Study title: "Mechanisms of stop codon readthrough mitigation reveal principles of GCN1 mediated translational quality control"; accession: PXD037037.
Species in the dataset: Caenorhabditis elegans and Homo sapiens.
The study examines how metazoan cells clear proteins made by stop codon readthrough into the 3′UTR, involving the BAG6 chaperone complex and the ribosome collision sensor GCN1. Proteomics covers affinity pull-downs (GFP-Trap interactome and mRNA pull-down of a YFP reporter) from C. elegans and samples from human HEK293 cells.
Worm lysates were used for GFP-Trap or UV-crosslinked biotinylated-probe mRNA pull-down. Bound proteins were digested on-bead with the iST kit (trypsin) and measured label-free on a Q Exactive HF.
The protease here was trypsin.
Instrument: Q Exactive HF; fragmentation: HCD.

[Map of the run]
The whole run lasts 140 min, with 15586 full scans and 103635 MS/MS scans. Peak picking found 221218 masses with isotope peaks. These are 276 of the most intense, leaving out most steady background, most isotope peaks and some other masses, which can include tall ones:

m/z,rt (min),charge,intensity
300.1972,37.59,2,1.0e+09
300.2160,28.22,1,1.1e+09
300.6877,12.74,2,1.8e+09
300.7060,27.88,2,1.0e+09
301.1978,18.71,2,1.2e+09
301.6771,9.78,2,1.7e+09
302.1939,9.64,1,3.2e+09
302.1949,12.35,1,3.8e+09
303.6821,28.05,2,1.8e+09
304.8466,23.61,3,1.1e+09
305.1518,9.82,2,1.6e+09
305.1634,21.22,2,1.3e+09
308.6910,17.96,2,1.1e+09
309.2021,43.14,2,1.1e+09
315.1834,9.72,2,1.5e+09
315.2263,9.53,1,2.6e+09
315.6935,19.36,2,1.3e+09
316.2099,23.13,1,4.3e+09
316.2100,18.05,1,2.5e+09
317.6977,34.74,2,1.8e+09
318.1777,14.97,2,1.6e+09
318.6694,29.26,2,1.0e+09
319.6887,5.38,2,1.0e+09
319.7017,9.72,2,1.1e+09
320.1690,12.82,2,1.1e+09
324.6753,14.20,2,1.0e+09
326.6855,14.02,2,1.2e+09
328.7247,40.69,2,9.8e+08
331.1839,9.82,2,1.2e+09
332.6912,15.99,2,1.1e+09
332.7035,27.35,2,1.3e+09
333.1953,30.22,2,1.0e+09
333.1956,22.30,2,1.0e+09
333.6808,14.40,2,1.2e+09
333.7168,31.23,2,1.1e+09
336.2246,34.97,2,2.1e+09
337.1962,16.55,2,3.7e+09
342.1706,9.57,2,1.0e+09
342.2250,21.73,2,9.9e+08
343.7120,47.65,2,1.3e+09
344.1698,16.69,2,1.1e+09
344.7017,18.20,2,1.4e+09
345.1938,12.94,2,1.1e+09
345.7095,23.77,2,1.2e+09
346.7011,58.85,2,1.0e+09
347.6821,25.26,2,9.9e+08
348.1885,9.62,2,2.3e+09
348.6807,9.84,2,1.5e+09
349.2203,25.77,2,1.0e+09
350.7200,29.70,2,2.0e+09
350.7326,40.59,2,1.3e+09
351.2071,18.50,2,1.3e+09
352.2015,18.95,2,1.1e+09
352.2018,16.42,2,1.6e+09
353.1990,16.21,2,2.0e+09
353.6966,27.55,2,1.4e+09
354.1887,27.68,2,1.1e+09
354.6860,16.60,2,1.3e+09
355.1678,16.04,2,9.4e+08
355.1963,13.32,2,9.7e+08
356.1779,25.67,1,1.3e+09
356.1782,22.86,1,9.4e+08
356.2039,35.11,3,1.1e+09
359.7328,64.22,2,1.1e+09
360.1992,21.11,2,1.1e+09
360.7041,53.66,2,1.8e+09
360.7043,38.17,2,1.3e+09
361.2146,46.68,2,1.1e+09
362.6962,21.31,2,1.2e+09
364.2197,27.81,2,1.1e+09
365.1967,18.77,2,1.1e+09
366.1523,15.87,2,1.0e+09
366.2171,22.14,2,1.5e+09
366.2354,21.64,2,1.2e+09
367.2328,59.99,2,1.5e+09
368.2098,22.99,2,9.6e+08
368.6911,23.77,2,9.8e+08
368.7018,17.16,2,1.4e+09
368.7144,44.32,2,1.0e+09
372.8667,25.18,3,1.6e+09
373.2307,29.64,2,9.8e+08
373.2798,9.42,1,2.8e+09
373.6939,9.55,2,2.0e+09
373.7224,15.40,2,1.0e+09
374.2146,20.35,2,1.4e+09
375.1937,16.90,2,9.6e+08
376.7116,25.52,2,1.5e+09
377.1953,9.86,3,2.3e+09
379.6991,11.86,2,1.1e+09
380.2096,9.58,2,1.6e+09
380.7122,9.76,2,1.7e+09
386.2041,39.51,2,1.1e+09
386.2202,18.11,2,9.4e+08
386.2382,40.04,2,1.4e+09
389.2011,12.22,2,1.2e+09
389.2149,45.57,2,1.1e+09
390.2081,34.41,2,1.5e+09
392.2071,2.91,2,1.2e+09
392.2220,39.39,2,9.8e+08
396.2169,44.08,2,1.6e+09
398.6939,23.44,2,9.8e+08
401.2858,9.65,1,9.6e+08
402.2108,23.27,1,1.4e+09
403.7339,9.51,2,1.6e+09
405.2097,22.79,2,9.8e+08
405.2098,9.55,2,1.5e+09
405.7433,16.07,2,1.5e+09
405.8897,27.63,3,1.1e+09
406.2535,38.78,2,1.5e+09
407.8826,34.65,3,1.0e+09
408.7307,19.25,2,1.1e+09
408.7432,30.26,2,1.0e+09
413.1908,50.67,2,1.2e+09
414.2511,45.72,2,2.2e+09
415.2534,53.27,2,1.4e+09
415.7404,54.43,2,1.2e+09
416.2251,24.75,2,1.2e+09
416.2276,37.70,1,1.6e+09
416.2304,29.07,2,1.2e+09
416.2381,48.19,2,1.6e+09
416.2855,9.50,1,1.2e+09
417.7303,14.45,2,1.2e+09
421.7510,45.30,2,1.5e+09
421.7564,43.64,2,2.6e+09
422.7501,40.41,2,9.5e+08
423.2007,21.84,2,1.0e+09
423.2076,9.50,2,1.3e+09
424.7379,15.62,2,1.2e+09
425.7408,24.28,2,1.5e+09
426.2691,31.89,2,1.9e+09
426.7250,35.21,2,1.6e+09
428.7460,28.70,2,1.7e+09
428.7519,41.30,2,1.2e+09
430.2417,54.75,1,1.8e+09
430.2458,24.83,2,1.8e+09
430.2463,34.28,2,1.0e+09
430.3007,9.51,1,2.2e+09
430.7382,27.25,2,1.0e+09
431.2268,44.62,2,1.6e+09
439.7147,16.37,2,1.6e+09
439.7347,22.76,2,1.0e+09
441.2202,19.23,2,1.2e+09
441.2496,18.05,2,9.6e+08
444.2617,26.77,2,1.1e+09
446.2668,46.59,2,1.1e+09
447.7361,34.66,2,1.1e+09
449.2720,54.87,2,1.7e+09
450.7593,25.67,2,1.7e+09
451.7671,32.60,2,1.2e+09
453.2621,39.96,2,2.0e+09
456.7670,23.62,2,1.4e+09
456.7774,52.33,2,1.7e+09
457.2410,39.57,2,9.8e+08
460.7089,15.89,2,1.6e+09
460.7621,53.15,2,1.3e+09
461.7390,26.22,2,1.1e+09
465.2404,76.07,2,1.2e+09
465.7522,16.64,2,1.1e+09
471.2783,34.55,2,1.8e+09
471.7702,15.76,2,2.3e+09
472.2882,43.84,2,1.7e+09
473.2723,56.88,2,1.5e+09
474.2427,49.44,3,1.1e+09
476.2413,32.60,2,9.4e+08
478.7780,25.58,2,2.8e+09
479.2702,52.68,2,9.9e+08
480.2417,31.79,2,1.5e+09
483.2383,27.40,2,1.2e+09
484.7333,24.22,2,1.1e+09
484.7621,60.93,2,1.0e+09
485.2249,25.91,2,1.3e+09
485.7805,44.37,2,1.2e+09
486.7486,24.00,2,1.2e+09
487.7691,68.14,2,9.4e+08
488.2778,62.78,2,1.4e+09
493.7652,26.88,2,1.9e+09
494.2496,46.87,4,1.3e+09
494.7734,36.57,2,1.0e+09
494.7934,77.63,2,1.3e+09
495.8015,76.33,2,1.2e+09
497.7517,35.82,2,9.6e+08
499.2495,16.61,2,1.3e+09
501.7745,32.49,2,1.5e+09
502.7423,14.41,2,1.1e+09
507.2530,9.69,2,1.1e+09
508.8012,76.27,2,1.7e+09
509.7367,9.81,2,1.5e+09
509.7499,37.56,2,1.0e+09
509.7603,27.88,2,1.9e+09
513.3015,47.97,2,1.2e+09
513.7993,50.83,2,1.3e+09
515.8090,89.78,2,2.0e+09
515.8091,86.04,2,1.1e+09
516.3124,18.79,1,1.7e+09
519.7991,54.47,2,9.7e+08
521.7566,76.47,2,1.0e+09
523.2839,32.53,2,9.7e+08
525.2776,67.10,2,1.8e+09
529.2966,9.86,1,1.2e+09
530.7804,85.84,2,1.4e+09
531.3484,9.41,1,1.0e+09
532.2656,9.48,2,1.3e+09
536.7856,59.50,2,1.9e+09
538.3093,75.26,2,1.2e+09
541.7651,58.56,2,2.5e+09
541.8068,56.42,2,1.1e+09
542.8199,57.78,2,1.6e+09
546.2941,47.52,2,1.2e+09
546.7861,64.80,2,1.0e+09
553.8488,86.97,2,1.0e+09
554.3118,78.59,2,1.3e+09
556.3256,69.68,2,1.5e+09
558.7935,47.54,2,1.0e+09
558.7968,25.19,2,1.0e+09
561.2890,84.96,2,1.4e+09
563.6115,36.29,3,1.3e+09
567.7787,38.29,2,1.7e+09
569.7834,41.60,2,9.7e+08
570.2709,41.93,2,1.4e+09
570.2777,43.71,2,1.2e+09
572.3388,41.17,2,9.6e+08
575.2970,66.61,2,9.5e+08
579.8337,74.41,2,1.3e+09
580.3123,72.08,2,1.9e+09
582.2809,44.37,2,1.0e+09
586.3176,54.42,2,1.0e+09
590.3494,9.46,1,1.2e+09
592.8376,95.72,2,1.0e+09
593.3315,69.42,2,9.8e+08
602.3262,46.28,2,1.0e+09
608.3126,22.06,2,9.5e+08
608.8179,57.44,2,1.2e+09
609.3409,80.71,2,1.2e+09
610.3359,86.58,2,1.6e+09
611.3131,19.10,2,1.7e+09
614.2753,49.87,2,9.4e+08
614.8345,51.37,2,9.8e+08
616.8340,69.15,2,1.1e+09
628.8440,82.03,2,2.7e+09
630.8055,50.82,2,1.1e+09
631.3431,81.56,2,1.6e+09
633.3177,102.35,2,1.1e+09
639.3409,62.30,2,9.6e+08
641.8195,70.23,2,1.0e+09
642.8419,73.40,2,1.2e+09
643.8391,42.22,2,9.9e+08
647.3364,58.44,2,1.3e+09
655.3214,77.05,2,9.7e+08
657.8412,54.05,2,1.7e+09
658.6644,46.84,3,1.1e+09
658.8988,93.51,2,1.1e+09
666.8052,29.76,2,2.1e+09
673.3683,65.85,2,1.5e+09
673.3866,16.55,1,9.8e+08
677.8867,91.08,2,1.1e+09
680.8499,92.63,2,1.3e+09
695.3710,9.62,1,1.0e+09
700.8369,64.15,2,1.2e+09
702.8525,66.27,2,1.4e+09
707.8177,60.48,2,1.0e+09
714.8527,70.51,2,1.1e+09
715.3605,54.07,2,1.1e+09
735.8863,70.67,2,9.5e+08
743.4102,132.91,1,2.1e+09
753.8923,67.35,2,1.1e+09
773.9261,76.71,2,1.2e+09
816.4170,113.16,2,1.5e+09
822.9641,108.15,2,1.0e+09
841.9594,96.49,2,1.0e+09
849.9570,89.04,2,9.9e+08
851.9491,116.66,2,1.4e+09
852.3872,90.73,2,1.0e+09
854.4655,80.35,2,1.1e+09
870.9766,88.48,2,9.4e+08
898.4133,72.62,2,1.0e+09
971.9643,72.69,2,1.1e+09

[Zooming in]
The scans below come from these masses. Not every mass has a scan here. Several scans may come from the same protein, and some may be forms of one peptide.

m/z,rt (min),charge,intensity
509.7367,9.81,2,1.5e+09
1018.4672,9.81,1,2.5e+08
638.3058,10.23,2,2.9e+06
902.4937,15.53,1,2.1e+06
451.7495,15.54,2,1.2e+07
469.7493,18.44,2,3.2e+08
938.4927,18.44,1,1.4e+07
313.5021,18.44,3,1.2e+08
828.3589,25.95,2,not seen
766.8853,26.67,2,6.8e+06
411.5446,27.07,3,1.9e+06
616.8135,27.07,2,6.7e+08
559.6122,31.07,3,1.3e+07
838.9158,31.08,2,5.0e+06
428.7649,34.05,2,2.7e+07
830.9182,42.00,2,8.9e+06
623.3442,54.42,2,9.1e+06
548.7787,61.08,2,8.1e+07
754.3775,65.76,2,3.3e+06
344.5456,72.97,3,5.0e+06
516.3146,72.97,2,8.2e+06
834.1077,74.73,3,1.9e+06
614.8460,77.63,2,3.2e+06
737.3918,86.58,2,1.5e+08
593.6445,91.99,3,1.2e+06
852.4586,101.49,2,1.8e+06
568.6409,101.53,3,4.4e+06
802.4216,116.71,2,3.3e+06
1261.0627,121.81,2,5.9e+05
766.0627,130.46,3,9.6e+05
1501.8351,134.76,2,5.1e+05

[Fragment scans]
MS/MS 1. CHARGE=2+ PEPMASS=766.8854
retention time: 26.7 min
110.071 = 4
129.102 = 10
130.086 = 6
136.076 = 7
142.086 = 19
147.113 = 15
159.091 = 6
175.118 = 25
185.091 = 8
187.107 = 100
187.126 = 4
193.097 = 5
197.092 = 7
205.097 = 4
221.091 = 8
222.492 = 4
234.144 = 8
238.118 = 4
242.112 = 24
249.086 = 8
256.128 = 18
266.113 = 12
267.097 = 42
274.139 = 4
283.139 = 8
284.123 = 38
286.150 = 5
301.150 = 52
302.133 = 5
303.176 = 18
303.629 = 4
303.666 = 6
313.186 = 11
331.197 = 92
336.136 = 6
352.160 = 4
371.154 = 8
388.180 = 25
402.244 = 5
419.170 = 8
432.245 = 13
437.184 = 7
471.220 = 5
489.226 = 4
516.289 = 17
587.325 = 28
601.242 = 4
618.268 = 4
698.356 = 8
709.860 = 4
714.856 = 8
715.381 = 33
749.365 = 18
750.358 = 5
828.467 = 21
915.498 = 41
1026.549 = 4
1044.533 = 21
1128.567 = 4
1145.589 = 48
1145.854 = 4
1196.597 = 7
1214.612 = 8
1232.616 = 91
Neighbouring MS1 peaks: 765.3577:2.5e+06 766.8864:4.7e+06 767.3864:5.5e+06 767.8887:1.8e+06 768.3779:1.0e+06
Proposed peptide: NK[+58.0055]STESLQANVQR (fair)
Source protein: Large ribosomal subunit protein eL13 (RPL13, P26373, Homo sapiens), if the peptide is right
Marked peaks: 175.118 (y1); 303.176 (y2); 402.244 (y3); 516.289 (y4); 587.325 (y5); 715.381 (y6); 828.467 (y7); 915.498 (y8); 1044.533 (y9); 1145.589 (y10); 1232.616 (y11); 709.860 (y12++); 301.150 (b2); 388.180 (b3); 489.226 (b4); 618.268 (b5); 286.150 (y2-NH3); 698.356 (y6-NH3); 1128.567 (y10-NH3); 1214.612 (y11-H2O); 283.139 (b2-H2O); 284.123 (b2-NH3); 371.154 (b3-NH3); 471.220 (b4-H2O); 601.242 (b5-NH3); 256.128 (int(K[+58.0055]S-H2O)); 274.139 (int(K[+58.0055]S)); 313.186 (int(LQA))

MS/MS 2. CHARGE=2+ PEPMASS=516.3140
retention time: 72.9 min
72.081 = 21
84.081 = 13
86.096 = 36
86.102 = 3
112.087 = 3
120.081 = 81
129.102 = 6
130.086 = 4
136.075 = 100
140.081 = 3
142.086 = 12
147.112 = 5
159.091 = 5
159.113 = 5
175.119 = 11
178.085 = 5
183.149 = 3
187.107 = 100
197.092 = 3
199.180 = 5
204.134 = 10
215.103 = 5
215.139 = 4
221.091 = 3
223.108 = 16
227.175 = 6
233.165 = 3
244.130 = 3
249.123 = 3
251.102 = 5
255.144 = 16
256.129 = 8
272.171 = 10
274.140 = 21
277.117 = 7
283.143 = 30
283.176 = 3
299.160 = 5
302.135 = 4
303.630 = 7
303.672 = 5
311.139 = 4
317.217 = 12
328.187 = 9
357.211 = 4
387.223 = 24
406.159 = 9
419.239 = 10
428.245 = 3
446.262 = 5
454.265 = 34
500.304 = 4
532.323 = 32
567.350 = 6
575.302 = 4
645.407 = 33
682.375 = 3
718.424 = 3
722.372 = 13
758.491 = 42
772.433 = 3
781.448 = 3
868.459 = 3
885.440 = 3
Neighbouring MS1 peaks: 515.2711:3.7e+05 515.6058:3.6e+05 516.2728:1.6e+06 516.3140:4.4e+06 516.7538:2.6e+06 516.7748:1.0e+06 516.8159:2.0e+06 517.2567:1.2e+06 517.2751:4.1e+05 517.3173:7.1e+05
Proposed peptide: SK[+58.0055]LILFPR (fair)
Source protein: Large ribosomal subunit protein eL13 (RPL13, P26373, Homo sapiens), if the peptide is right
Marked peaks: 175.119 (y1); 272.171 (y2); 419.239 (y3); 532.323 (y4); 645.407 (y5); 758.491 (y6); 274.140 (b2); 387.223 (b3); 500.304 (b4); 255.144 (y2-NH3); 256.129 (b2-H2O); 86.096 (immonium L/I); 112.087 (immonium R-NH3); 120.081 (immonium F)

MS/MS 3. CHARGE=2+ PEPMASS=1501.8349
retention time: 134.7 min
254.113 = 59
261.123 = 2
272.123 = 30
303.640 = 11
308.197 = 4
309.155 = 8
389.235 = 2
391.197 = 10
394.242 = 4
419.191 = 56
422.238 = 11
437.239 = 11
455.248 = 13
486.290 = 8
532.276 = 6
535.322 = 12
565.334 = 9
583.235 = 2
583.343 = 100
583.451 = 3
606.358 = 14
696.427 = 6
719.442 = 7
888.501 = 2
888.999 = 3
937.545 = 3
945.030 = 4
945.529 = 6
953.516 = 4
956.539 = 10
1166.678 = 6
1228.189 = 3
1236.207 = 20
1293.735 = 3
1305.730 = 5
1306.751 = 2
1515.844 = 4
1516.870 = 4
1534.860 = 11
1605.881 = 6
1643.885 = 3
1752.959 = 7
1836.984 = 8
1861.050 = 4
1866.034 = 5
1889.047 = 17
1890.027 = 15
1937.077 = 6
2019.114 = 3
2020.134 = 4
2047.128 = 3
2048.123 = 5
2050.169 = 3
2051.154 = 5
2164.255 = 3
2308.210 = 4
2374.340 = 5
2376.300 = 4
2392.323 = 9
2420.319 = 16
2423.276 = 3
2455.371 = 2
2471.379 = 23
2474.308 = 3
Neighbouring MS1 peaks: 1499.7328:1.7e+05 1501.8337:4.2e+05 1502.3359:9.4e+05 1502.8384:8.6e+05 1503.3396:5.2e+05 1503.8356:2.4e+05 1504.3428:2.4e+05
Proposed peptide: [+42.0106]-TQFLPPNLLALFAPRDPIPYLPPLEK (firm)
Source protein: U1 small nuclear ribonucleoprotein 70 kDa (SNRNP70, P08621, Homo sapiens)
Marked peaks: 389.235 (y3); 486.290 (y4); 583.343 (y5); 696.427 (y6); 956.539 (y8); 1166.678 (y10); 1534.860 (y13); 1605.881 (y14); 1752.959 (y15); 1866.034 (y16); 1937.077 (y17); 2050.169 (y18); 2374.340 (y21); 2471.379 (y22); 1236.207 (y22++); 272.123 (b2); 419.191 (b3); 532.276 (b4); 953.516 (b8); 1836.984 (b16); 2047.128 (b18); 2420.319 (b21); 565.334 (y5-H2O); 254.113 (b2-H2O); 391.197 (a3); 2392.323 (a21); 261.123 (int(PY)); 308.197 (int(LPP)); 309.155 (int(PPN)); 422.238 (int(LPPN)); 437.239 (int(PPLE)); 535.322 (int(PPNLL)); 606.358 (int(PPNLLA)); 2048.123 (b18 13C)

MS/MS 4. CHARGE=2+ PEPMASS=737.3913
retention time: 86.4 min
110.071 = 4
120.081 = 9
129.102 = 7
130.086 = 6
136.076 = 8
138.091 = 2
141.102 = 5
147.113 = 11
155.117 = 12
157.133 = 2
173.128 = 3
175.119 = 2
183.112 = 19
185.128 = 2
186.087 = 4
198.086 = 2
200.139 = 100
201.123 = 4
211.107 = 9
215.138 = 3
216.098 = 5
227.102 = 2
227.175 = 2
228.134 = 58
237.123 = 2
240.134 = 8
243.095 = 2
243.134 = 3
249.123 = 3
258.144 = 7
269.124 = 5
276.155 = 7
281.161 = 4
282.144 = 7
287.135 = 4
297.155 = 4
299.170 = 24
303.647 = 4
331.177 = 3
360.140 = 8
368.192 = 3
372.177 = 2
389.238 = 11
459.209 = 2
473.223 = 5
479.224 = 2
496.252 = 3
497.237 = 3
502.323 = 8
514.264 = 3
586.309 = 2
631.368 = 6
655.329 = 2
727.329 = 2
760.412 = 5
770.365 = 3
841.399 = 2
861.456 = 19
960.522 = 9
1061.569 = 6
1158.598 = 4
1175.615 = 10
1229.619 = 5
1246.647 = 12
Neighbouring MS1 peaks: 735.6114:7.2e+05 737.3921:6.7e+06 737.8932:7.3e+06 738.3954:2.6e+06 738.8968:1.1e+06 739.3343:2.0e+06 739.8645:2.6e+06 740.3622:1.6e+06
Proposed peptide: NLANTVTEEILEK (firm)
Source protein: Heterogeneous nuclear ribonucleoprotein Q (SYNCRIP, O60506, Homo sapiens)
Marked peaks: 147.113 (y1); 276.155 (y2); 389.238 (y3); 502.323 (y4); 631.368 (y5); 760.412 (y6); 861.456 (y7); 960.522 (y8); 1061.569 (y9); 1175.615 (y10); 1246.647 (y11); 228.134 (b2); 299.170 (b3); 514.264 (b5); 129.102 (y1-H2O); 130.086 (y1-NH3); 258.144 (y2-H2O); 1158.598 (y10-NH3); 1229.619 (y11-NH3); 211.107 (b2-NH3); 281.161 (b3-H2O); 282.144 (b3-NH3); 496.252 (b5-H2O); 497.237 (b5-NH3); 200.139 (a2); 157.133 (int(LA-CO)); 173.128 (int(TV-CO)); 183.112 (int(TV-H2O)); 185.128 (int(LA)); 186.087 (int(AN)); 198.086 (int(NT-H2O)); 201.123 (int(TV)); 215.138 (int(EI-CO)); 216.098 (int(NT)); 227.175 (int(IL)); 243.134 (int(EI)); 269.124 (int(ANT-H2O)); 287.135 (int(ANT)); 360.140 (int(TEE)); 372.177 (int(EEI)); 459.209 (int(VTEE)); 473.223 (int(TEEI))

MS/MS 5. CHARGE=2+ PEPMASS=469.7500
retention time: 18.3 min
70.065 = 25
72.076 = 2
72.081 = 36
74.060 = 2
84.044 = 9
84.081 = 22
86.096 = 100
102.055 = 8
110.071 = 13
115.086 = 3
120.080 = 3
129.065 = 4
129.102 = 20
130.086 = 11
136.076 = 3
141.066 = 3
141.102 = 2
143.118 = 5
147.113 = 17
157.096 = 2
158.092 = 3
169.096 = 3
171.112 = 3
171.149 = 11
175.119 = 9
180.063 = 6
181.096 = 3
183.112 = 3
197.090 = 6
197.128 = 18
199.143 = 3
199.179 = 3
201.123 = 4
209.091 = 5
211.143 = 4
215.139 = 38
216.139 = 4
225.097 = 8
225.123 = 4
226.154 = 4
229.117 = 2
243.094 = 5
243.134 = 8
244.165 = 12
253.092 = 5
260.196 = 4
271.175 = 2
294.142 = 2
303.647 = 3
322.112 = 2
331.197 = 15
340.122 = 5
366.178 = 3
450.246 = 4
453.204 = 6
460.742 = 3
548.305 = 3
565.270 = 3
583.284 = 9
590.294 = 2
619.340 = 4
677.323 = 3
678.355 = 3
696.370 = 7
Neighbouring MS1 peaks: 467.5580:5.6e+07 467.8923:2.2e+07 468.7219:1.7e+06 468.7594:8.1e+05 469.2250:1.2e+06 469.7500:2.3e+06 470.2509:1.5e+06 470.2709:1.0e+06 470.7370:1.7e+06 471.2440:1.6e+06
Proposed peptide: ELIDHSPK (firm)
Source protein: NADH dehydrogenase [ubiquinone] 1 beta subcomplex subunit 5, mitochondrial (NDUFB5, O43674, Homo sapiens)
Marked peaks: 147.113 (y1); 244.165 (y2); 331.197 (y3); 583.284 (y5); 696.370 (y6); 243.134 (b2); 129.102 (y1-H2O); 130.086 (y1-NH3); 226.154 (y2-H2O); 450.246 (y4-H2O); 565.270 (y5-H2O); 678.355 (y6-H2O); 225.123 (b2-H2O); 590.294 (b5-H2O); 677.323 (b6-H2O); 102.055 (a1); 215.139 (a2); 460.742 (parent-H2O++); 201.123 (int(ID-CO)); 225.097 (int(HS)); 229.117 (int(ID)); 253.092 (int(DH)); 322.112 (int(DHS-H2O)); 340.122 (int(DHS)); 366.178 (int(IDH)); 70.065 (immonium P); 84.044 (immonium E-H2O); 84.081 (immonium K-NH3); 86.096 (immonium L/I); 110.071 (immonium H)

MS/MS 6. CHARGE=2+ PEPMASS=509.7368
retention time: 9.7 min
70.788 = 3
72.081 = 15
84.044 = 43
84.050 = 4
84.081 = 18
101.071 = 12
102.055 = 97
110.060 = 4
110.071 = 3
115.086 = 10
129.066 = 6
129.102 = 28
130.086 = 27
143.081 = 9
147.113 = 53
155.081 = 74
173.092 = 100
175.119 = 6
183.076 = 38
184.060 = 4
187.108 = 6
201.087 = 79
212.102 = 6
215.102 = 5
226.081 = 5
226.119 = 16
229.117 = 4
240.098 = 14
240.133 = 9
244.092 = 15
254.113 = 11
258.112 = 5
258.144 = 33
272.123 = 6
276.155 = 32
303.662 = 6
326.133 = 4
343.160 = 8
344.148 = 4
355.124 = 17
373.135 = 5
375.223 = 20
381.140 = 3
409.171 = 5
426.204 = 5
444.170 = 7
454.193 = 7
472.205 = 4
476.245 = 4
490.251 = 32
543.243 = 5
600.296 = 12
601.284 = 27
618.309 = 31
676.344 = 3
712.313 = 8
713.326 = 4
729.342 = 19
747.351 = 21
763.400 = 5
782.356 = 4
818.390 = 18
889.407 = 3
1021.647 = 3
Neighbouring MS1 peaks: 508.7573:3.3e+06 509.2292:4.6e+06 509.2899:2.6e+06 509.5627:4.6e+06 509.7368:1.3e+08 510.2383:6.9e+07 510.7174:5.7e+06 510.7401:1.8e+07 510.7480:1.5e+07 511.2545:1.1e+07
Proposed peptide: EAAEQDVEK (firm)
Source protein: Large ribosomal subunit protein eL13 (RPL13, P26373, Homo sapiens)
Marked peaks: 147.113 (y1); 276.155 (y2); 375.223 (y3); 490.251 (y4); 618.309 (y5); 747.351 (y6); 818.390 (y7); 201.087 (b2); 272.123 (b3); 129.102 (y1-H2O); 130.086 (y1-NH3); 258.144 (y2-H2O); 600.296 (y5-H2O); 601.284 (y5-NH3); 729.342 (y6-H2O); 183.076 (b2-H2O); 254.113 (b3-H2O); 102.055 (a1); 173.092 (a2); 115.086 (int(AA-CO)); 143.081 (int(AA)); 187.108 (int(DV-CO)); 215.102 (int(DV)); 229.117 (int(VE)); 244.092 (int(QD)); 326.133 (int(DVE-H2O)); 343.160 (int(QDV)); 344.148 (int(DVE)); 355.124 (int(EQD-H2O)); 373.135 (int(EQD)); 444.170 (int(AEQD)); 472.205 (int(EQDV)); 72.081 (immonium V); 84.044 (immonium E-H2O); 84.081 (immonium K-NH3); 101.071 (immonium Q)

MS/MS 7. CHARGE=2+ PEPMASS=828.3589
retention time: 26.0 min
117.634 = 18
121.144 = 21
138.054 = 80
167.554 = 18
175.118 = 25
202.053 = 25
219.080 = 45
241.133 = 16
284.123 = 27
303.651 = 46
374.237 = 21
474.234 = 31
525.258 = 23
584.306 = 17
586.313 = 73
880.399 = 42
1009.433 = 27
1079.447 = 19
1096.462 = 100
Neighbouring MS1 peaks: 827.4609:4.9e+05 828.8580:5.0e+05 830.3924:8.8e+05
Proposed peptide: AM[+15.9949]NNLSENYENQGR (good)
Source protein: Armadillo repeat-containing X-linked protein 2 (ARMCX2, Q7L311, Homo sapiens)
Marked peaks: 175.118 (y1); 474.234 (y4); 880.399 (y7); 1009.433 (y8); 1096.462 (y9); 219.080 (b2); 1079.447 (y9-NH3)

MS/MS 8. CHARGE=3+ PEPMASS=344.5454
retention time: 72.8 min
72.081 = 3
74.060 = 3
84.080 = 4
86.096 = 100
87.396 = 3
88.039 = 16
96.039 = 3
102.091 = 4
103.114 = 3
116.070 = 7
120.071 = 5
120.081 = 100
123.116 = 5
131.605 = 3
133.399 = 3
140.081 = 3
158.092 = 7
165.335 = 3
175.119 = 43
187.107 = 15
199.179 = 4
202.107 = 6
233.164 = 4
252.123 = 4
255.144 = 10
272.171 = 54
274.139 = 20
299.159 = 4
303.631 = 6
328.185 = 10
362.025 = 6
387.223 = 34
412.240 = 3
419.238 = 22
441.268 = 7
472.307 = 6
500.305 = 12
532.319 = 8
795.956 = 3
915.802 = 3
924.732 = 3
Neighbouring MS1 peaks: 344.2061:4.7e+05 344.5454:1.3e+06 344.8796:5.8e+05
Proposed peptide: SK[+58.0055]LILFPR (fair)
Source protein: Large ribosomal subunit protein eL13 (RPL13, P26373, Homo sapiens), if the peptide is right
Marked peaks: 175.119 (y1); 272.171 (y2); 419.238 (y3); 532.319 (y4); 274.139 (b2); 387.223 (b3); 500.305 (b4); 158.092 (y1-NH3); 255.144 (y2-NH3); 86.096 (immonium L/I); 120.081 (immonium F)

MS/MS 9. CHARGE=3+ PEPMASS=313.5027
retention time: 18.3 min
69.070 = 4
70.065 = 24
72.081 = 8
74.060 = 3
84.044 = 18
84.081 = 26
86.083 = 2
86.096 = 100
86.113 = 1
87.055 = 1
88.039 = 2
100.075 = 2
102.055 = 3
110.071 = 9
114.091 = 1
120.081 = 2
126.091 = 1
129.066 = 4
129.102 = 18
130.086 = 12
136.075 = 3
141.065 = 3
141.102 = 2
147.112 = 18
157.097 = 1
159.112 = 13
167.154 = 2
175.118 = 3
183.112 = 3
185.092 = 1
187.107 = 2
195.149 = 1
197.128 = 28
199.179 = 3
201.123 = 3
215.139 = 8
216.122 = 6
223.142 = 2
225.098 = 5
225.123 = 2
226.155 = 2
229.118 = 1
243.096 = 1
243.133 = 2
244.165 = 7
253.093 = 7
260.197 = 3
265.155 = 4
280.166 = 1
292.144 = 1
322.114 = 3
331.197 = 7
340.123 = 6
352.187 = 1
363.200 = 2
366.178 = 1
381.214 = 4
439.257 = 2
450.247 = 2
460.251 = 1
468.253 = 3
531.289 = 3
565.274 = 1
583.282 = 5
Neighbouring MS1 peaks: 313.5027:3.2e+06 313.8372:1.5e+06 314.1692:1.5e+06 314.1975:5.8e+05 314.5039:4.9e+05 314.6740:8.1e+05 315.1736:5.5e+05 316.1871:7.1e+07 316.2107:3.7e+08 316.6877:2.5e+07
Same neutral mass as scan 5, in a different charge state and at about the same time. The peaks in common include that scan's b2, y1, y2, y3 and y5.
Proposed peptide: ELIDHSPK (firm)
Source protein: NADH dehydrogenase [ubiquinone] 1 beta subcomplex subunit 5, mitochondrial (NDUFB5, O43674, Homo sapiens)
Marked peaks: 147.112 (y1); 74.060 (y1++); 244.165 (y2); 331.197 (y3); 468.253 (y4); 583.282 (y5); 292.144 (y5++); 243.133 (b2); 129.102 (y1-H2O); 130.086 (y1-NH3); 226.155 (y2-H2O); 157.097 (y3-H2O++); 450.247 (y4-H2O); 565.274 (y5-H2O); 225.123 (b2-H2O); 102.055 (a1); 215.139 (a2); 185.092 (int(SP)); 201.123 (int(ID-CO)); 225.098 (int(HS)); 229.118 (int(ID)); 253.093 (int(DH)); 322.114 (int(DHS-H2O)); 340.123 (int(DHS)); 366.178 (int(IDH)); 70.065 (immonium P); 84.044 (immonium E-H2O); 84.081 (immonium K-NH3); 86.096 (immonium L/I); 88.039 (immonium D); 110.071 (immonium H)

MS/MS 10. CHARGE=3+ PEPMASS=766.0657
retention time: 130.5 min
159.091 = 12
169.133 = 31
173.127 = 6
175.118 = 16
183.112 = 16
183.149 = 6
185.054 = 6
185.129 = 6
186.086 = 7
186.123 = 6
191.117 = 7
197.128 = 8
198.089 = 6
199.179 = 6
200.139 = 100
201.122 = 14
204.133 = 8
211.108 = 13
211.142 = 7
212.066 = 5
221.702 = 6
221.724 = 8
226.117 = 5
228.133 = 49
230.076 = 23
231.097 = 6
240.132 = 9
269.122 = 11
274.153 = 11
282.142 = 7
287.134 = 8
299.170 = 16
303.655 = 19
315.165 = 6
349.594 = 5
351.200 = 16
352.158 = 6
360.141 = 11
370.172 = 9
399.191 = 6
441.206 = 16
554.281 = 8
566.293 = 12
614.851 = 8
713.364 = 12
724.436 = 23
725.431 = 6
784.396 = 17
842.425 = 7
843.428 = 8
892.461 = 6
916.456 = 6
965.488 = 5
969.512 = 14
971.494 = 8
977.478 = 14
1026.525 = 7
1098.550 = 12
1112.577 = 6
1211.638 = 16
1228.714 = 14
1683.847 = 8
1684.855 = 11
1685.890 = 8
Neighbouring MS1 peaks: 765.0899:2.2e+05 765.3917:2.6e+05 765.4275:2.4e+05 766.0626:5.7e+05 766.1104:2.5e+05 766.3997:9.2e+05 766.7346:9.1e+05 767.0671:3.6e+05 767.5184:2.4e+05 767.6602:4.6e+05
Against scan 4, this peptide measures about 822.41 Da heavier. Recurring here: scan 4's b2 and b3. Shifted by that mass: scan 4's y1 to 969.512 (y8 here), y2 to 1098.550 (y9 here), y3 to 1211.638 (y10 here), y7 to 1683.847 (y14 here).
Proposed peptide: NLANTVTEEILEK[+57.0215]AFSQFGK (good)
Source protein: Heterogeneous nuclear ribonucleoprotein Q (SYNCRIP, O60506, Homo sapiens)
Marked peaks: 204.133 (y2); 351.200 (y3); 240.132 (y4++); 566.293 (y5); 713.364 (y6); 784.396 (y7); 969.512 (y8); 1098.550 (y9); 1211.638 (y10); 1683.847 (y14); 842.425 (y14++); 228.133 (b2); 299.170 (b3); 843.428 (b8); 186.123 (y2-H2O); 1026.525 (y18-NH3++); 211.108 (b2-NH3); 282.142 (b3-NH3); 200.139 (a2); 173.127 (int(TV-CO)); 183.112 (int(TV-H2O)); 185.129 (int(LA)); 186.086 (int(AN)); 201.122 (int(TV)); 231.097 (int(TE)); 269.122 (int(ANT-H2O)); 287.134 (int(ANT)); 315.165 (int(EK[+57.0215])); 360.141 (int(TEE)); 1684.855 (y14 13C)

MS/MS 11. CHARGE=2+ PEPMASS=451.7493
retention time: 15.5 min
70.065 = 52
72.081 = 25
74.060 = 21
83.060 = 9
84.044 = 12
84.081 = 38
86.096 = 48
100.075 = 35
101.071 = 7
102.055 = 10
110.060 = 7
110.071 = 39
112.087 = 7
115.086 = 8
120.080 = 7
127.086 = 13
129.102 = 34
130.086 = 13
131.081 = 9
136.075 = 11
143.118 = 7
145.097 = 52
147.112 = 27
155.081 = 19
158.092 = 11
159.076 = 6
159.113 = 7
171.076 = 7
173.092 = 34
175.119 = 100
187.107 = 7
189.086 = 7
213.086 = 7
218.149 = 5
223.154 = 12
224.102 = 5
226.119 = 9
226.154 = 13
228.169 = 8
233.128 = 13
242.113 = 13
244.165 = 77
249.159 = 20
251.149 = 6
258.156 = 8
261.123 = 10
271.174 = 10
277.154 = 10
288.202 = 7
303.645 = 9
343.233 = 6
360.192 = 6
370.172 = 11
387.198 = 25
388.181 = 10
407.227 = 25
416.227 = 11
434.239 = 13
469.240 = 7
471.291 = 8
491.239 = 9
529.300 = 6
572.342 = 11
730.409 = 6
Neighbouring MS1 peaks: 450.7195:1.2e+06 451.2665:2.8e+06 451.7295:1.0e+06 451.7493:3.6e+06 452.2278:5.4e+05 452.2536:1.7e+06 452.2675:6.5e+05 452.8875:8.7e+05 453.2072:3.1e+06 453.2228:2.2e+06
Proposed peptide: ATSATGAVPK (firm)
Source protein: Armadillo repeat-containing X-linked protein 2 (ARMCX2, Q7L311, Homo sapiens)
Marked peaks: 147.112 (y1); 244.165 (y2); 343.233 (y3); 471.291 (y5); 572.342 (y6); 730.409 (y8); 416.227 (y9++); 173.092 (b2); 129.102 (y1-H2O); 130.086 (y1-NH3); 226.154 (y2-H2O); 407.227 (y9-H2O++); 155.081 (b2-H2O); 242.113 (b3-H2O); 145.097 (a2); 70.065 (immonium P); 72.081 (immonium V); 74.060 (immonium T); 84.081 (immonium K-NH3)

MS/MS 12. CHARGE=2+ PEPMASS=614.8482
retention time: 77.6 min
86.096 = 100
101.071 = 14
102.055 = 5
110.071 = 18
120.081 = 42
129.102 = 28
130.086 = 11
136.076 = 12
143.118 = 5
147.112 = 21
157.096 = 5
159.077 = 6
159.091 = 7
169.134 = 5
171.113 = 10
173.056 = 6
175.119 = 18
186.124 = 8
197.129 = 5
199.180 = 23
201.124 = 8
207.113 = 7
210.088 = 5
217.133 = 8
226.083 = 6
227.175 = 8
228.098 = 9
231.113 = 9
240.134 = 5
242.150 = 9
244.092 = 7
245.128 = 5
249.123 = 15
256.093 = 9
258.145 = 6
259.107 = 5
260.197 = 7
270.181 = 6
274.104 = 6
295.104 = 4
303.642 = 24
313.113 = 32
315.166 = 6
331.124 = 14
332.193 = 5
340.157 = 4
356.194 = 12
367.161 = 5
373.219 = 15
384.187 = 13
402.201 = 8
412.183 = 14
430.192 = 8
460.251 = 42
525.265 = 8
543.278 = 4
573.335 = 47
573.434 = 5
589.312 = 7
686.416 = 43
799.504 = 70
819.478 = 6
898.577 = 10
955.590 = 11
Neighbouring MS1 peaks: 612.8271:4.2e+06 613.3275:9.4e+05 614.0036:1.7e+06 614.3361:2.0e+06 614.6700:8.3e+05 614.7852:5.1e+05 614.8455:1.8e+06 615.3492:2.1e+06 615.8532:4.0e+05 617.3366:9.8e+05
Proposed peptide: ETQALILSPTR (firm)
Source protein: RNA helicase (eif-4a3, Q9BL61, Caenorhabditis elegans)
Marked peaks: 175.119 (y1); 373.219 (y3); 460.251 (y4); 573.335 (y5); 686.416 (y6); 799.504 (y7); 430.192 (b4); 543.278 (b5); 356.194 (y3-NH3); 412.183 (b4-H2O); 525.265 (b5-H2O); 102.055 (a1); 402.201 (a4); 199.180 (int(LI-CO)); 201.124 (int(LS)); 227.175 (int(LI)); 86.096 (immonium L/I); 101.071 (immonium Q)

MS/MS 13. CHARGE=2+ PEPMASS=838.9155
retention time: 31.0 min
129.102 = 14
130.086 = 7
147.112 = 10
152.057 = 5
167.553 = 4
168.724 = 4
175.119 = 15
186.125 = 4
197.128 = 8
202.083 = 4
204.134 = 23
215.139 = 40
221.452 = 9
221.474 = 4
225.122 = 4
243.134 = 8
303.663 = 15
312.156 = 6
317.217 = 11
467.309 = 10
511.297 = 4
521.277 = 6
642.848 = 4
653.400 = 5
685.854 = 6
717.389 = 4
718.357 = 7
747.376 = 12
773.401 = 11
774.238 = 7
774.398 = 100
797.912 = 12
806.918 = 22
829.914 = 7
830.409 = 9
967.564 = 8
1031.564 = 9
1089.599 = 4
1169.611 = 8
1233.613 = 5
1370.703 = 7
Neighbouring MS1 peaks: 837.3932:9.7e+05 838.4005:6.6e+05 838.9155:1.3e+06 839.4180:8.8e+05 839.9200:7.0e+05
Proposed peptide: EISNSDGTRPVGM[+15.9949]LGK (firm)
Source protein: Pre-mRNA-splicing factor RBM22 (RBM22, Q9NW64, Homo sapiens)
Marked peaks: 147.112 (y1); 204.134 (y2); 317.217 (y3); 521.277 (y5); 717.389 (y7); 1031.564 (y10); 1233.613 (y12); 774.398 (y15++); 243.134 (b2); 129.102 (y1-H2O); 130.086 (y1-NH3); 186.125 (y2-H2O); 653.400 (y7-CH4SO); 967.564 (y10-CH4SO); 1370.703 (y14-CH4SO); 225.122 (b2-H2O); 312.156 (b3-H2O); 215.139 (a2); 806.918 (parent-CH4SO++); 829.914 (parent-H2O++); 830.409 (parent-NH3++); 197.128 (int(PV)); 202.083 (int(SN))

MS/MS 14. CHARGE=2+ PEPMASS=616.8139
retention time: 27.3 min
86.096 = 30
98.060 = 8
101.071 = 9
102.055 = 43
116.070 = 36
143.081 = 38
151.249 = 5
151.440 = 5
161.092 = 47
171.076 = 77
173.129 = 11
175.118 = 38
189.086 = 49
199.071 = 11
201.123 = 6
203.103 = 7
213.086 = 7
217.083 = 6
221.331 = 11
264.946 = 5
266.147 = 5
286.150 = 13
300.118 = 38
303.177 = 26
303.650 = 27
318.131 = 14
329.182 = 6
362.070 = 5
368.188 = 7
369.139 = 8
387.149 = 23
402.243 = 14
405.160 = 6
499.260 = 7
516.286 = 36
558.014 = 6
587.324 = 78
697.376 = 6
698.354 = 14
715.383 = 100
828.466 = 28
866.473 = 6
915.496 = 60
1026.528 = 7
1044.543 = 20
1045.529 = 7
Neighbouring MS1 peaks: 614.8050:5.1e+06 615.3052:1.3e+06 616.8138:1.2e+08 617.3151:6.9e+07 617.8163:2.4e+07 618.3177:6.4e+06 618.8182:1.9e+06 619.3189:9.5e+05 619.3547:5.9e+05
Proposed peptide: STESLQANVQR (firm)
Source protein: Large ribosomal subunit protein eL13 (RPL13, P26373, Homo sapiens)
Marked peaks: 175.118 (y1); 303.177 (y2); 402.243 (y3); 516.286 (y4); 587.324 (y5); 715.383 (y6); 828.466 (y7); 915.496 (y8); 1044.543 (y9); 189.086 (b2); 318.131 (b3); 405.160 (b4); 286.150 (y2-NH3); 499.260 (y4-NH3); 698.354 (y6-NH3); 1026.528 (y9-H2O); 171.076 (b2-H2O); 300.118 (b3-H2O); 387.149 (b4-H2O); 161.092 (a2); 173.129 (int(SL-CO)); 199.071 (int(ES-H2O)); 201.123 (int(SL)); 217.083 (int(ES)); 329.182 (int(SLQ)); 86.096 (immonium L/I); 101.071 (immonium Q); 102.055 (immonium E)

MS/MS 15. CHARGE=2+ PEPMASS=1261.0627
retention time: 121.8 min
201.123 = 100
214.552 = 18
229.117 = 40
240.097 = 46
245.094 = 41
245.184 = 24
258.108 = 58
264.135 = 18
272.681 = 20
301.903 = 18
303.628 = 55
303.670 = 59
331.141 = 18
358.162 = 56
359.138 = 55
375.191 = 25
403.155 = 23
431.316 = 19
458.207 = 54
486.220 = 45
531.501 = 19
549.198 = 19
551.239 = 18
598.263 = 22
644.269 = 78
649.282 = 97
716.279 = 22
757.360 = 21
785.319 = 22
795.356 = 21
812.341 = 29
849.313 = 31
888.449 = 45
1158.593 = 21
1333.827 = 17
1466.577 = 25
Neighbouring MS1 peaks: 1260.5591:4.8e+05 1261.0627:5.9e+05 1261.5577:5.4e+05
Proposed peptide: DIEQYYSTQIDEM[+15.9949]PMN[+0.9840]IADII at M+2 (tentative) / DIEQYYSTQ[+0.9840]IDEM[+15.9949]PMNIADII at M+2 (speculative)
Source protein: RNA helicase (eif-4a3, Q9BL61, Caenorhabditis elegans), if the peptide is right
Marked peaks under the best match: 245.184 (y2); 229.117 (b2); 358.162 (b3); 486.220 (b4); 649.282 (b5); 812.341 (b6); 201.123 (a2)

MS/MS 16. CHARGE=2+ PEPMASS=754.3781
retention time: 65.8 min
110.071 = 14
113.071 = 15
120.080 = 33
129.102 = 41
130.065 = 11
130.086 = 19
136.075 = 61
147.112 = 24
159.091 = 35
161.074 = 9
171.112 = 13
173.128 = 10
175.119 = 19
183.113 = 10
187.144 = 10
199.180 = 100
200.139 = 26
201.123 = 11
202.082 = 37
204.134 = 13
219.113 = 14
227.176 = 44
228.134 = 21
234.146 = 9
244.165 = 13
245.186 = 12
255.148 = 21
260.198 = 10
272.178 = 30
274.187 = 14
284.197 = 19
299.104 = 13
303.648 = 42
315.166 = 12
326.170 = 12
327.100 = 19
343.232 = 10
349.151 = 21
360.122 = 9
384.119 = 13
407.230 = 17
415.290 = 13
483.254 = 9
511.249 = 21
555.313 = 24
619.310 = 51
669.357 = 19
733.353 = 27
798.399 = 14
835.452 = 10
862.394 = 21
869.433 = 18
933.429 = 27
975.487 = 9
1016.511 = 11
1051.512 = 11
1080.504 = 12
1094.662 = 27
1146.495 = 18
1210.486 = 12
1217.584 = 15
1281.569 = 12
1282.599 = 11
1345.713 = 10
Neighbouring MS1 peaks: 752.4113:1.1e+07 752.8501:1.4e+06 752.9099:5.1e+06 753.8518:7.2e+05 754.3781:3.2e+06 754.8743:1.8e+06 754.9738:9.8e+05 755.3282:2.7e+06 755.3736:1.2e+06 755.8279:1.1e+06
Proposed peptide: ILSNFAENPDM[+15.9949]LK (firm)
Source protein: Armadillo repeat-containing X-linked protein 2 (ARMCX2, Q7L311, Homo sapiens)
Marked peaks: 147.112 (y1); 260.198 (y2); 407.230 (y3); 619.310 (y5); 733.353 (y6); 862.394 (y7); 933.429 (y8); 1080.504 (y9); 1281.569 (y11); 227.176 (b2); 129.102 (y1-H2O); 130.086 (y1-NH3); 343.232 (y3-CH4SO); 555.313 (y5-CH4SO); 669.357 (y6-CH4SO); 798.399 (y7-CH4SO); 869.433 (y8-CH4SO); 199.180 (a2); 315.166 (int(LSN)); 349.151 (int(SNF)); 360.122 (int(PDM[+15.9949])); 120.080 (immonium F)

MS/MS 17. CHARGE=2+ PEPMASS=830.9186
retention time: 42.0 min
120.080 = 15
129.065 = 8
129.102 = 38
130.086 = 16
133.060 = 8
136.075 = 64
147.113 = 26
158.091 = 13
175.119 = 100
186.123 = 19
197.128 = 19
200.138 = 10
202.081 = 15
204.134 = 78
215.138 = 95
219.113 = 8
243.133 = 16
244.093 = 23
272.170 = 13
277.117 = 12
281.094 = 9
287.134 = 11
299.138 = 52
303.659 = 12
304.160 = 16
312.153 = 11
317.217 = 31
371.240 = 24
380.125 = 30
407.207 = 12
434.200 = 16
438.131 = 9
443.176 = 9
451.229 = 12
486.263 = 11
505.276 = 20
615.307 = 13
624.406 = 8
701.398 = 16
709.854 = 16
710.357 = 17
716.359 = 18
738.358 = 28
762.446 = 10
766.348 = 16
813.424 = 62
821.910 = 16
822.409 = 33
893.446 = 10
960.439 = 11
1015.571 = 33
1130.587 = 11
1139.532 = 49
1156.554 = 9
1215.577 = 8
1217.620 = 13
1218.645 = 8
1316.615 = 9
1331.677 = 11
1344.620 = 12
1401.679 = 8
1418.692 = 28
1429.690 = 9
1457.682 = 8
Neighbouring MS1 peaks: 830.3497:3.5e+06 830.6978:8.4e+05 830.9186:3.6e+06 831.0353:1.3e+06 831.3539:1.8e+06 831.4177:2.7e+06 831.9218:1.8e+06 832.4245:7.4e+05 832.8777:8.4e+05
Against scan 13, the neutral mass is about 15.99 Da lighter. Recurring here: scan 13's b2, y1, y2 and y3. Moved by the same mass: that scan's y5 to 505.276, y7 to 701.398, y10 to 1015.571, y12 to 1217.620.
Proposed peptide: EISNSDGTRPVGMLGK (firm)
Source protein: Pre-mRNA-splicing factor RBM22 (RBM22, Q9NW64, Homo sapiens)
Marked peaks: 147.113 (y1); 204.134 (y2); 317.217 (y3); 505.276 (y5); 701.398 (y7); 1015.571 (y10); 1130.587 (y11); 1217.620 (y12); 1331.677 (y13); 1418.692 (y14); 709.854 (y14++); 243.133 (b2); 960.439 (b9); 1156.554 (b11); 1344.620 (b13); 1457.682 (b14); 129.102 (y1-H2O); 130.086 (y1-NH3); 186.123 (y2-H2O); 1401.679 (y14-NH3); 312.153 (b3-H2O); 1139.532 (b11-NH3); 215.138 (a2); 1316.615 (a13); 821.910 (parent-H2O++); 822.409 (parent-NH3++); 197.128 (int(PV)); 202.081 (int(SN)); 710.357 (y14++ 13C)

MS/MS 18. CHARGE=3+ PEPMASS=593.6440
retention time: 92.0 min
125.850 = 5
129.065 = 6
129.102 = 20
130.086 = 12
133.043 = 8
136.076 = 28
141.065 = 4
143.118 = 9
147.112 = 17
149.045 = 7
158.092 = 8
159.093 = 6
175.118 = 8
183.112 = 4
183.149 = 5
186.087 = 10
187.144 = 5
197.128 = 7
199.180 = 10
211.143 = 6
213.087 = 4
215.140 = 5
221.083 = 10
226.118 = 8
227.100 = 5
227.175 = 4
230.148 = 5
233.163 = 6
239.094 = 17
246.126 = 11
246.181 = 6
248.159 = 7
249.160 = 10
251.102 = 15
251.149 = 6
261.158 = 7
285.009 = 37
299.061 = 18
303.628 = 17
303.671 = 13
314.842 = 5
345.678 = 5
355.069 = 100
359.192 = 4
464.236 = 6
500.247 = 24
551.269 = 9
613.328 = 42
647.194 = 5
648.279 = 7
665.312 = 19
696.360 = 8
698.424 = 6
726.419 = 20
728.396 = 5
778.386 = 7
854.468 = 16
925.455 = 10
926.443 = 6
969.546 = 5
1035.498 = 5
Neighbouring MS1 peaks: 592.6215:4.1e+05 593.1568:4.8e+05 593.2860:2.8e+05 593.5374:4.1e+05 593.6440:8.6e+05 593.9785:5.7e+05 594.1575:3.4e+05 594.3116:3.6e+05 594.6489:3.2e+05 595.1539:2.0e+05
Proposed peptide: RVEDLLQFINSSETK (firm)
Source protein: Protein FAM193A (FAM193A, P78312, Homo sapiens)
Marked peaks: 147.112 (y1); 248.159 (y2); 464.236 (y4); 551.269 (y5); 665.312 (y6); 778.386 (y7); 925.455 (y8); 500.247 (b4); 613.328 (b5); 726.419 (b6); 854.468 (b7); 129.102 (y1-H2O); 130.086 (y1-NH3); 230.148 (y2-H2O); 359.192 (y3-H2O); 648.279 (y6-NH3); 1035.498 (y9-H2O)

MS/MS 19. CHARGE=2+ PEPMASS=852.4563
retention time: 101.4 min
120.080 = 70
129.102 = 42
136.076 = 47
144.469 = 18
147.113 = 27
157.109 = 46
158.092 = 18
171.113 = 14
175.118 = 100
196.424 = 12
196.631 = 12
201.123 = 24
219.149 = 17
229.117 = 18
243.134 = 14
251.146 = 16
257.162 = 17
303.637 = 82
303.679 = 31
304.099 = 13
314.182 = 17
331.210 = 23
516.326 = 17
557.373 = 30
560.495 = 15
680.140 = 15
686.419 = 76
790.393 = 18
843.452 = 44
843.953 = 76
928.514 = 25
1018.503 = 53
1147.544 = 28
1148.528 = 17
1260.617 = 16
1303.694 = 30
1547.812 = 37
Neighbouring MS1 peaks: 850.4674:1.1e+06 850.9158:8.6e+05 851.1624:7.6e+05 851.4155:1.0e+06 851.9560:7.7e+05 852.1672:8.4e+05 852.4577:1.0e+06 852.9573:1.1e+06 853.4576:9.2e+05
Proposed peptide: RPFPYEIDEILGVR (firm)
Source protein: Armadillo repeat-containing X-linked protein 2 (ARMCX2, Q7L311, Homo sapiens)
Marked peaks: 175.118 (y1); 331.210 (y3); 557.373 (y5); 686.419 (y6); 1303.694 (y11); 1547.812 (y13); 790.393 (b6); 1018.503 (b8); 1147.544 (b9); 1260.617 (b10); 157.109 (y1-H2O); 158.092 (y1-NH3); 257.162 (y2-NH3); 314.182 (y3-NH3); 843.452 (parent-H2O++); 843.953 (parent-NH3++); 171.113 (int(LG)); 201.123 (int(ID-CO)); 229.117 (int(ID)); 243.134 (int(EI)); 120.080 (immonium F); 136.076 (immonium Y)

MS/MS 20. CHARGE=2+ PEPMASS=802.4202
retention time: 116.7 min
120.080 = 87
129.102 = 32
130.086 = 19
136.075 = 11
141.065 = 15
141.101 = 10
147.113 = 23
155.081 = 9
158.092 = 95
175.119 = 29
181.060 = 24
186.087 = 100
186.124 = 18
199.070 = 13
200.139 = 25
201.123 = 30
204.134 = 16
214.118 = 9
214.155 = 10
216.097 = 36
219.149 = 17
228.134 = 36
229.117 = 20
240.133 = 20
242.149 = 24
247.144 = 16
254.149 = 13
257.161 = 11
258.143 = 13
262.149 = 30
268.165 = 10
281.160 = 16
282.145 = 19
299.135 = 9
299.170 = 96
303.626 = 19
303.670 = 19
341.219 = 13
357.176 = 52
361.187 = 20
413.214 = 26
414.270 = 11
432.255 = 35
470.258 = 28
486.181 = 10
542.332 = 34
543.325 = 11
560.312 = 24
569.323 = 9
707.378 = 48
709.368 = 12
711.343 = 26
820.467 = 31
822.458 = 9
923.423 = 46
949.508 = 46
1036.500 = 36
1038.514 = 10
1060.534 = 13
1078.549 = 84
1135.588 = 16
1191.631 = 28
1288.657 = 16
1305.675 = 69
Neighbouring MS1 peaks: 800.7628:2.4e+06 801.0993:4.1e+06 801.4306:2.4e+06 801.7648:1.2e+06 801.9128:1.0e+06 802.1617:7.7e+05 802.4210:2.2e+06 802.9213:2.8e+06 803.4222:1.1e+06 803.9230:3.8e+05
Proposed peptide: NAINIEELFQGISR (firm)
Source protein: Ras-related protein Rab-31 (RAB31, Q13636, Homo sapiens)
Marked peaks: 175.119 (y1); 262.149 (y2); 432.255 (y4); 560.312 (y5); 707.378 (y6); 820.467 (y7); 949.508 (y8); 1078.549 (y9); 1191.631 (y10); 1305.675 (y11); 186.087 (b2); 299.170 (b3); 413.214 (b4); 1060.534 (y9-H2O); 1288.657 (y11-NH3); 281.160 (b3-H2O); 282.145 (b3-NH3); 158.092 (a2); 200.139 (int(IN-CO)); 201.123 (int(IS)); 228.134 (int(IN)); 240.133 (int(GIS-H2O)); 258.143 (int(GIS)); 341.219 (int(INI)); 357.176 (int(NIE)); 470.258 (int(INIE)); 120.080 (immonium F)

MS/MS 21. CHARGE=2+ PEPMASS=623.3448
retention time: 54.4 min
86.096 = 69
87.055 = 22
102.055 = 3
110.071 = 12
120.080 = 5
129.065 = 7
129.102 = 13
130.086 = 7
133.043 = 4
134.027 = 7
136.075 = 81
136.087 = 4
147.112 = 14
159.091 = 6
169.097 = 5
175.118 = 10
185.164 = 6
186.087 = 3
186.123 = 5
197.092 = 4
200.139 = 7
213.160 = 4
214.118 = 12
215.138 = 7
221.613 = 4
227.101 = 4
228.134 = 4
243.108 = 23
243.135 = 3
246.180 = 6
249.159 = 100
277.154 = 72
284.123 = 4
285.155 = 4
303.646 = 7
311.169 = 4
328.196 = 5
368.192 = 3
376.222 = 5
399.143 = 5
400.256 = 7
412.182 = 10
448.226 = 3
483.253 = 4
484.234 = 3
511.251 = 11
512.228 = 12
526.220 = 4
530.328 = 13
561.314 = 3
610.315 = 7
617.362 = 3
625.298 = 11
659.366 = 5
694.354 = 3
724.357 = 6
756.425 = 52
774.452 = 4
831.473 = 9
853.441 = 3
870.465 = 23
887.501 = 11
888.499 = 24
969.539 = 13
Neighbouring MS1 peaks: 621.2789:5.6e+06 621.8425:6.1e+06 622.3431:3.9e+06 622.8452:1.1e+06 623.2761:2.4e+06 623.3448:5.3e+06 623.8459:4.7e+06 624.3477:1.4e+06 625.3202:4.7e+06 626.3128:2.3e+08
Proposed peptide: YLVNPEGQVVK (firm)
Source protein: Probable glutathione peroxidase 8 (GPX8, Q8TED1, Homo sapiens)
Marked peaks: 147.112 (y1); 246.180 (y2); 530.328 (y5); 659.366 (y6); 756.425 (y7); 870.465 (y8); 969.539 (y9); 277.154 (b2); 376.222 (b3); 129.102 (y1-H2O); 130.086 (y1-NH3); 853.441 (y8-NH3); 249.159 (a2); 185.164 (int(LV-CO)); 186.087 (int(GQ)); 186.123 (int(VN-CO)); 200.139 (int(QV-CO)); 213.160 (int(LV)); 214.118 (int(VN)); 227.101 (int(PE)); 228.134 (int(QV)); 284.123 (int(PEG)); 285.155 (int(GQV)); 311.169 (int(VNP)); 412.182 (int(PEGQ)); 511.251 (int(PEGQV)); 610.315 (int(PEGQVV)); 86.096 (immonium L/I); 87.055 (immonium N); 102.055 (immonium E); 136.075 (immonium Y)

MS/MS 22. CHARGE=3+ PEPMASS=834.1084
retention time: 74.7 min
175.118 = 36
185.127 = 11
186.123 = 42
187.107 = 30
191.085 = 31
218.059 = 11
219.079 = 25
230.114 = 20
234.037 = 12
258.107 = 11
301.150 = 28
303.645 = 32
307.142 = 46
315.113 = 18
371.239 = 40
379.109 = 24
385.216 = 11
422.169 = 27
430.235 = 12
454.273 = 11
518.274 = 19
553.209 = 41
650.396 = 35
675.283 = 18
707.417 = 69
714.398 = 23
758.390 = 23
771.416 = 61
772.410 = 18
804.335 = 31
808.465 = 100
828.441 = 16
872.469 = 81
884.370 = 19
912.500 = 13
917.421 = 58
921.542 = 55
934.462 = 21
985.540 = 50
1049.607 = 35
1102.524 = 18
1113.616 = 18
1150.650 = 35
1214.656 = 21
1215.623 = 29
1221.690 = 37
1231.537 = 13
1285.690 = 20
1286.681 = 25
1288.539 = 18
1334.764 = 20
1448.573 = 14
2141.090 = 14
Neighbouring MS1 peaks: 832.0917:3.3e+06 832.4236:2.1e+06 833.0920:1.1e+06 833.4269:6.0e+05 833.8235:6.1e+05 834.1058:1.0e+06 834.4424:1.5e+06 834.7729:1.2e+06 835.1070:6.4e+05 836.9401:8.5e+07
Proposed peptide: KGDSSAEELK[+57.0215]LATQLTGPVM[+15.9949]PVR (good)
Source protein: Large ribosomal subunit protein eL13 (RPL13, P26373, Homo sapiens)
Marked peaks: 175.118 (y1); 371.239 (y3); 518.274 (y4); 714.398 (y6); 771.416 (y7); 872.469 (y8); 985.540 (y9); 1113.616 (y10); 1214.656 (y11); 1285.690 (y12); 186.123 (b2); 301.150 (b3); 804.335 (b8); 917.421 (b9); 1102.524 (b10); 1215.623 (b11); 758.390 (b14++); 454.273 (y4-CH4SO); 650.396 (y6-CH4SO); 707.417 (y7-CH4SO); 808.465 (y8-CH4SO); 1049.607 (y10-CH4SO); 1150.650 (y11-CH4SO); 1221.690 (y12-CH4SO); 828.441 (parent-NH3+++); 185.127 (int(LA)); 230.114 (int(TQ))

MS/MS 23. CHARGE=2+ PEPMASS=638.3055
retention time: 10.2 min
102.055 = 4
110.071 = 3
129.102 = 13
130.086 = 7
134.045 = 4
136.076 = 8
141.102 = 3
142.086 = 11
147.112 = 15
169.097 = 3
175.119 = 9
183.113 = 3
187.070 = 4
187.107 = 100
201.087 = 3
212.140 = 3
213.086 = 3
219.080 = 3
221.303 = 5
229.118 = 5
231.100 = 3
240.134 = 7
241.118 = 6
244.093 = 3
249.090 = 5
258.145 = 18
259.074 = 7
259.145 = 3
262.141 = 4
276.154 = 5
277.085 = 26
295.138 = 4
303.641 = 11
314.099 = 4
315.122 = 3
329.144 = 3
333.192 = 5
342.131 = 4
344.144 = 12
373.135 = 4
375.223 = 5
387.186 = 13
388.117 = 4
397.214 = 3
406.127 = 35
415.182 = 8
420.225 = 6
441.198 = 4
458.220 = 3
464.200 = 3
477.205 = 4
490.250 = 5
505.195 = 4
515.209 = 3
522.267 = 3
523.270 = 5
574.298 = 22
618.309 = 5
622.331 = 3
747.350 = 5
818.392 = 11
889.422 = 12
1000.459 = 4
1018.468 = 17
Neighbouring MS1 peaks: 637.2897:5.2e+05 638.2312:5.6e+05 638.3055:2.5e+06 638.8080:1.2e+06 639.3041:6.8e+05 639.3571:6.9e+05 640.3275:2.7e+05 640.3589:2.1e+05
Relative to scan 6, the neutral mass is about 257.14 Da heavier. Shared peaks include scan 6's y1, y2, y3, y4, y5, y6 and y7. Shifted by that mass: scan 6's b2 to 458.220 (b4 here).
Proposed peptide: AK[+58.0055]EAAEQDVEK (fair)
Source protein: Large ribosomal subunit protein eL13 (RPL13, P26373, Homo sapiens), if the peptide is right
Marked peaks: 147.112 (y1); 276.154 (y2); 375.223 (y3); 490.250 (y4); 618.309 (y5); 747.350 (y6); 818.392 (y7); 889.422 (y8); 1018.468 (y9); 258.145 (b2); 387.186 (b3); 458.220 (b4); 1000.459 (b9); 129.102 (y1-H2O); 130.086 (y1-NH3); 240.134 (b2-H2O); 241.118 (b2-NH3); 441.198 (b4-NH3); 329.144 (int(AEQ)); 344.144 (int(DVE)); 373.135 (int(EQD)); 102.055 (immonium E)

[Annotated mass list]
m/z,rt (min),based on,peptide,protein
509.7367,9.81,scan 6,EAAEQDVEK,RPL13
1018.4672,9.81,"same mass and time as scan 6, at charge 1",EAAEQDVEK,RPL13
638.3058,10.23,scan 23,AK[+58.0055]EAAEQDVEK (uncertain),"RPL13, if the peptide is right"
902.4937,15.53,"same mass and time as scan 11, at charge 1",ATSATGAVPK,ARMCX2
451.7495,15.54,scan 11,ATSATGAVPK,ARMCX2
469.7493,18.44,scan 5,ELIDHSPK,NDUFB5
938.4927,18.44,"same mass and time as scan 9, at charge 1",ELIDHSPK,NDUFB5
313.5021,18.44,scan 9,ELIDHSPK,NDUFB5
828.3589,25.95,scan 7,AM[+15.9949]NNLSENYENQGR,ARMCX2
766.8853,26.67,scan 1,NK[+58.0055]STESLQANVQR (uncertain),"RPL13, if the peptide is right"
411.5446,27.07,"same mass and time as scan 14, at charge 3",STESLQANVQR,RPL13
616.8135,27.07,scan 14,STESLQANVQR,RPL13
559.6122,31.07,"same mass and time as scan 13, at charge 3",EISNSDGTRPVGM[+15.9949]LGK,RBM22
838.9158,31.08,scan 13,EISNSDGTRPVGM[+15.9949]LGK,RBM22
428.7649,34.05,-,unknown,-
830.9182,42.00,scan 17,EISNSDGTRPVGMLGK,RBM22
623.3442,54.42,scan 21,YLVNPEGQVVK,GPX8
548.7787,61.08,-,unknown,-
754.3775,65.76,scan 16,ILSNFAENPDM[+15.9949]LK,ARMCX2
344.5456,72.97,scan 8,SK[+58.0055]LILFPR (uncertain),"RPL13, if the peptide is right"
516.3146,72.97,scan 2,SK[+58.0055]LILFPR (uncertain),"RPL13, if the peptide is right"
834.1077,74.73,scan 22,KGDSSAEELK[+57.0215]LATQLTGPVM[+15.9949]PVR,RPL13
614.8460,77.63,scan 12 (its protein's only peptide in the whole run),ETQALILSPTR,eif-4a3 (rests on one peptide)
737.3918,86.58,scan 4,NLANTVTEEILEK,SYNCRIP
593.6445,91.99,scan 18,RVEDLLQFINSSETK,FAM193A
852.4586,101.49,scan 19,RPFPYEIDEILGVR,ARMCX2
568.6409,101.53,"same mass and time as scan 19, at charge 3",RPFPYEIDEILGVR,ARMCX2
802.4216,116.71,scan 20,NAINIEELFQGISR,RAB31
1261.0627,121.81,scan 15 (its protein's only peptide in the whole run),DIEQYYSTQIDEM[+15.9949]PMN[+0.9840]IADII at M+2 (uncertain),"eif-4a3, if the peptide is right (rests on one peptide)"
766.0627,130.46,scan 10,NLANTVTEEILEK[+57.0215]AFSQFGK,SYNCRIP
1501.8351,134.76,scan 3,[+42.0106]-TQFLPPNLLALFAPRDPIPYLPPLEK,SNRNP70

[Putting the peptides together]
- Scans 4 and 10: 2 peptides of Heterogeneous nuclear ribonucleoprotein Q (SYNCRIP, O60506, Homo sapiens). These scans cover residues 344-363 of its 623 residues.
- Scans 6, 14 and 22: 3 peptides of Large ribosomal subunit protein eL13 (RPL13, P26373, Homo sapiens). These scans cover residues 106-116, 136-158 and 201-209 of its 211 residues. Scans 1, 2, 8 and 23 may belong here too.
- Scans 7, 11, 16 and 19: 4 peptides of Armadillo repeat-containing X-linked protein 2 (ARMCX2, Q7L311, Homo sapiens). These scans cover residues 271-280, 373-386, 451-464 and 531-543 of its 632 residues.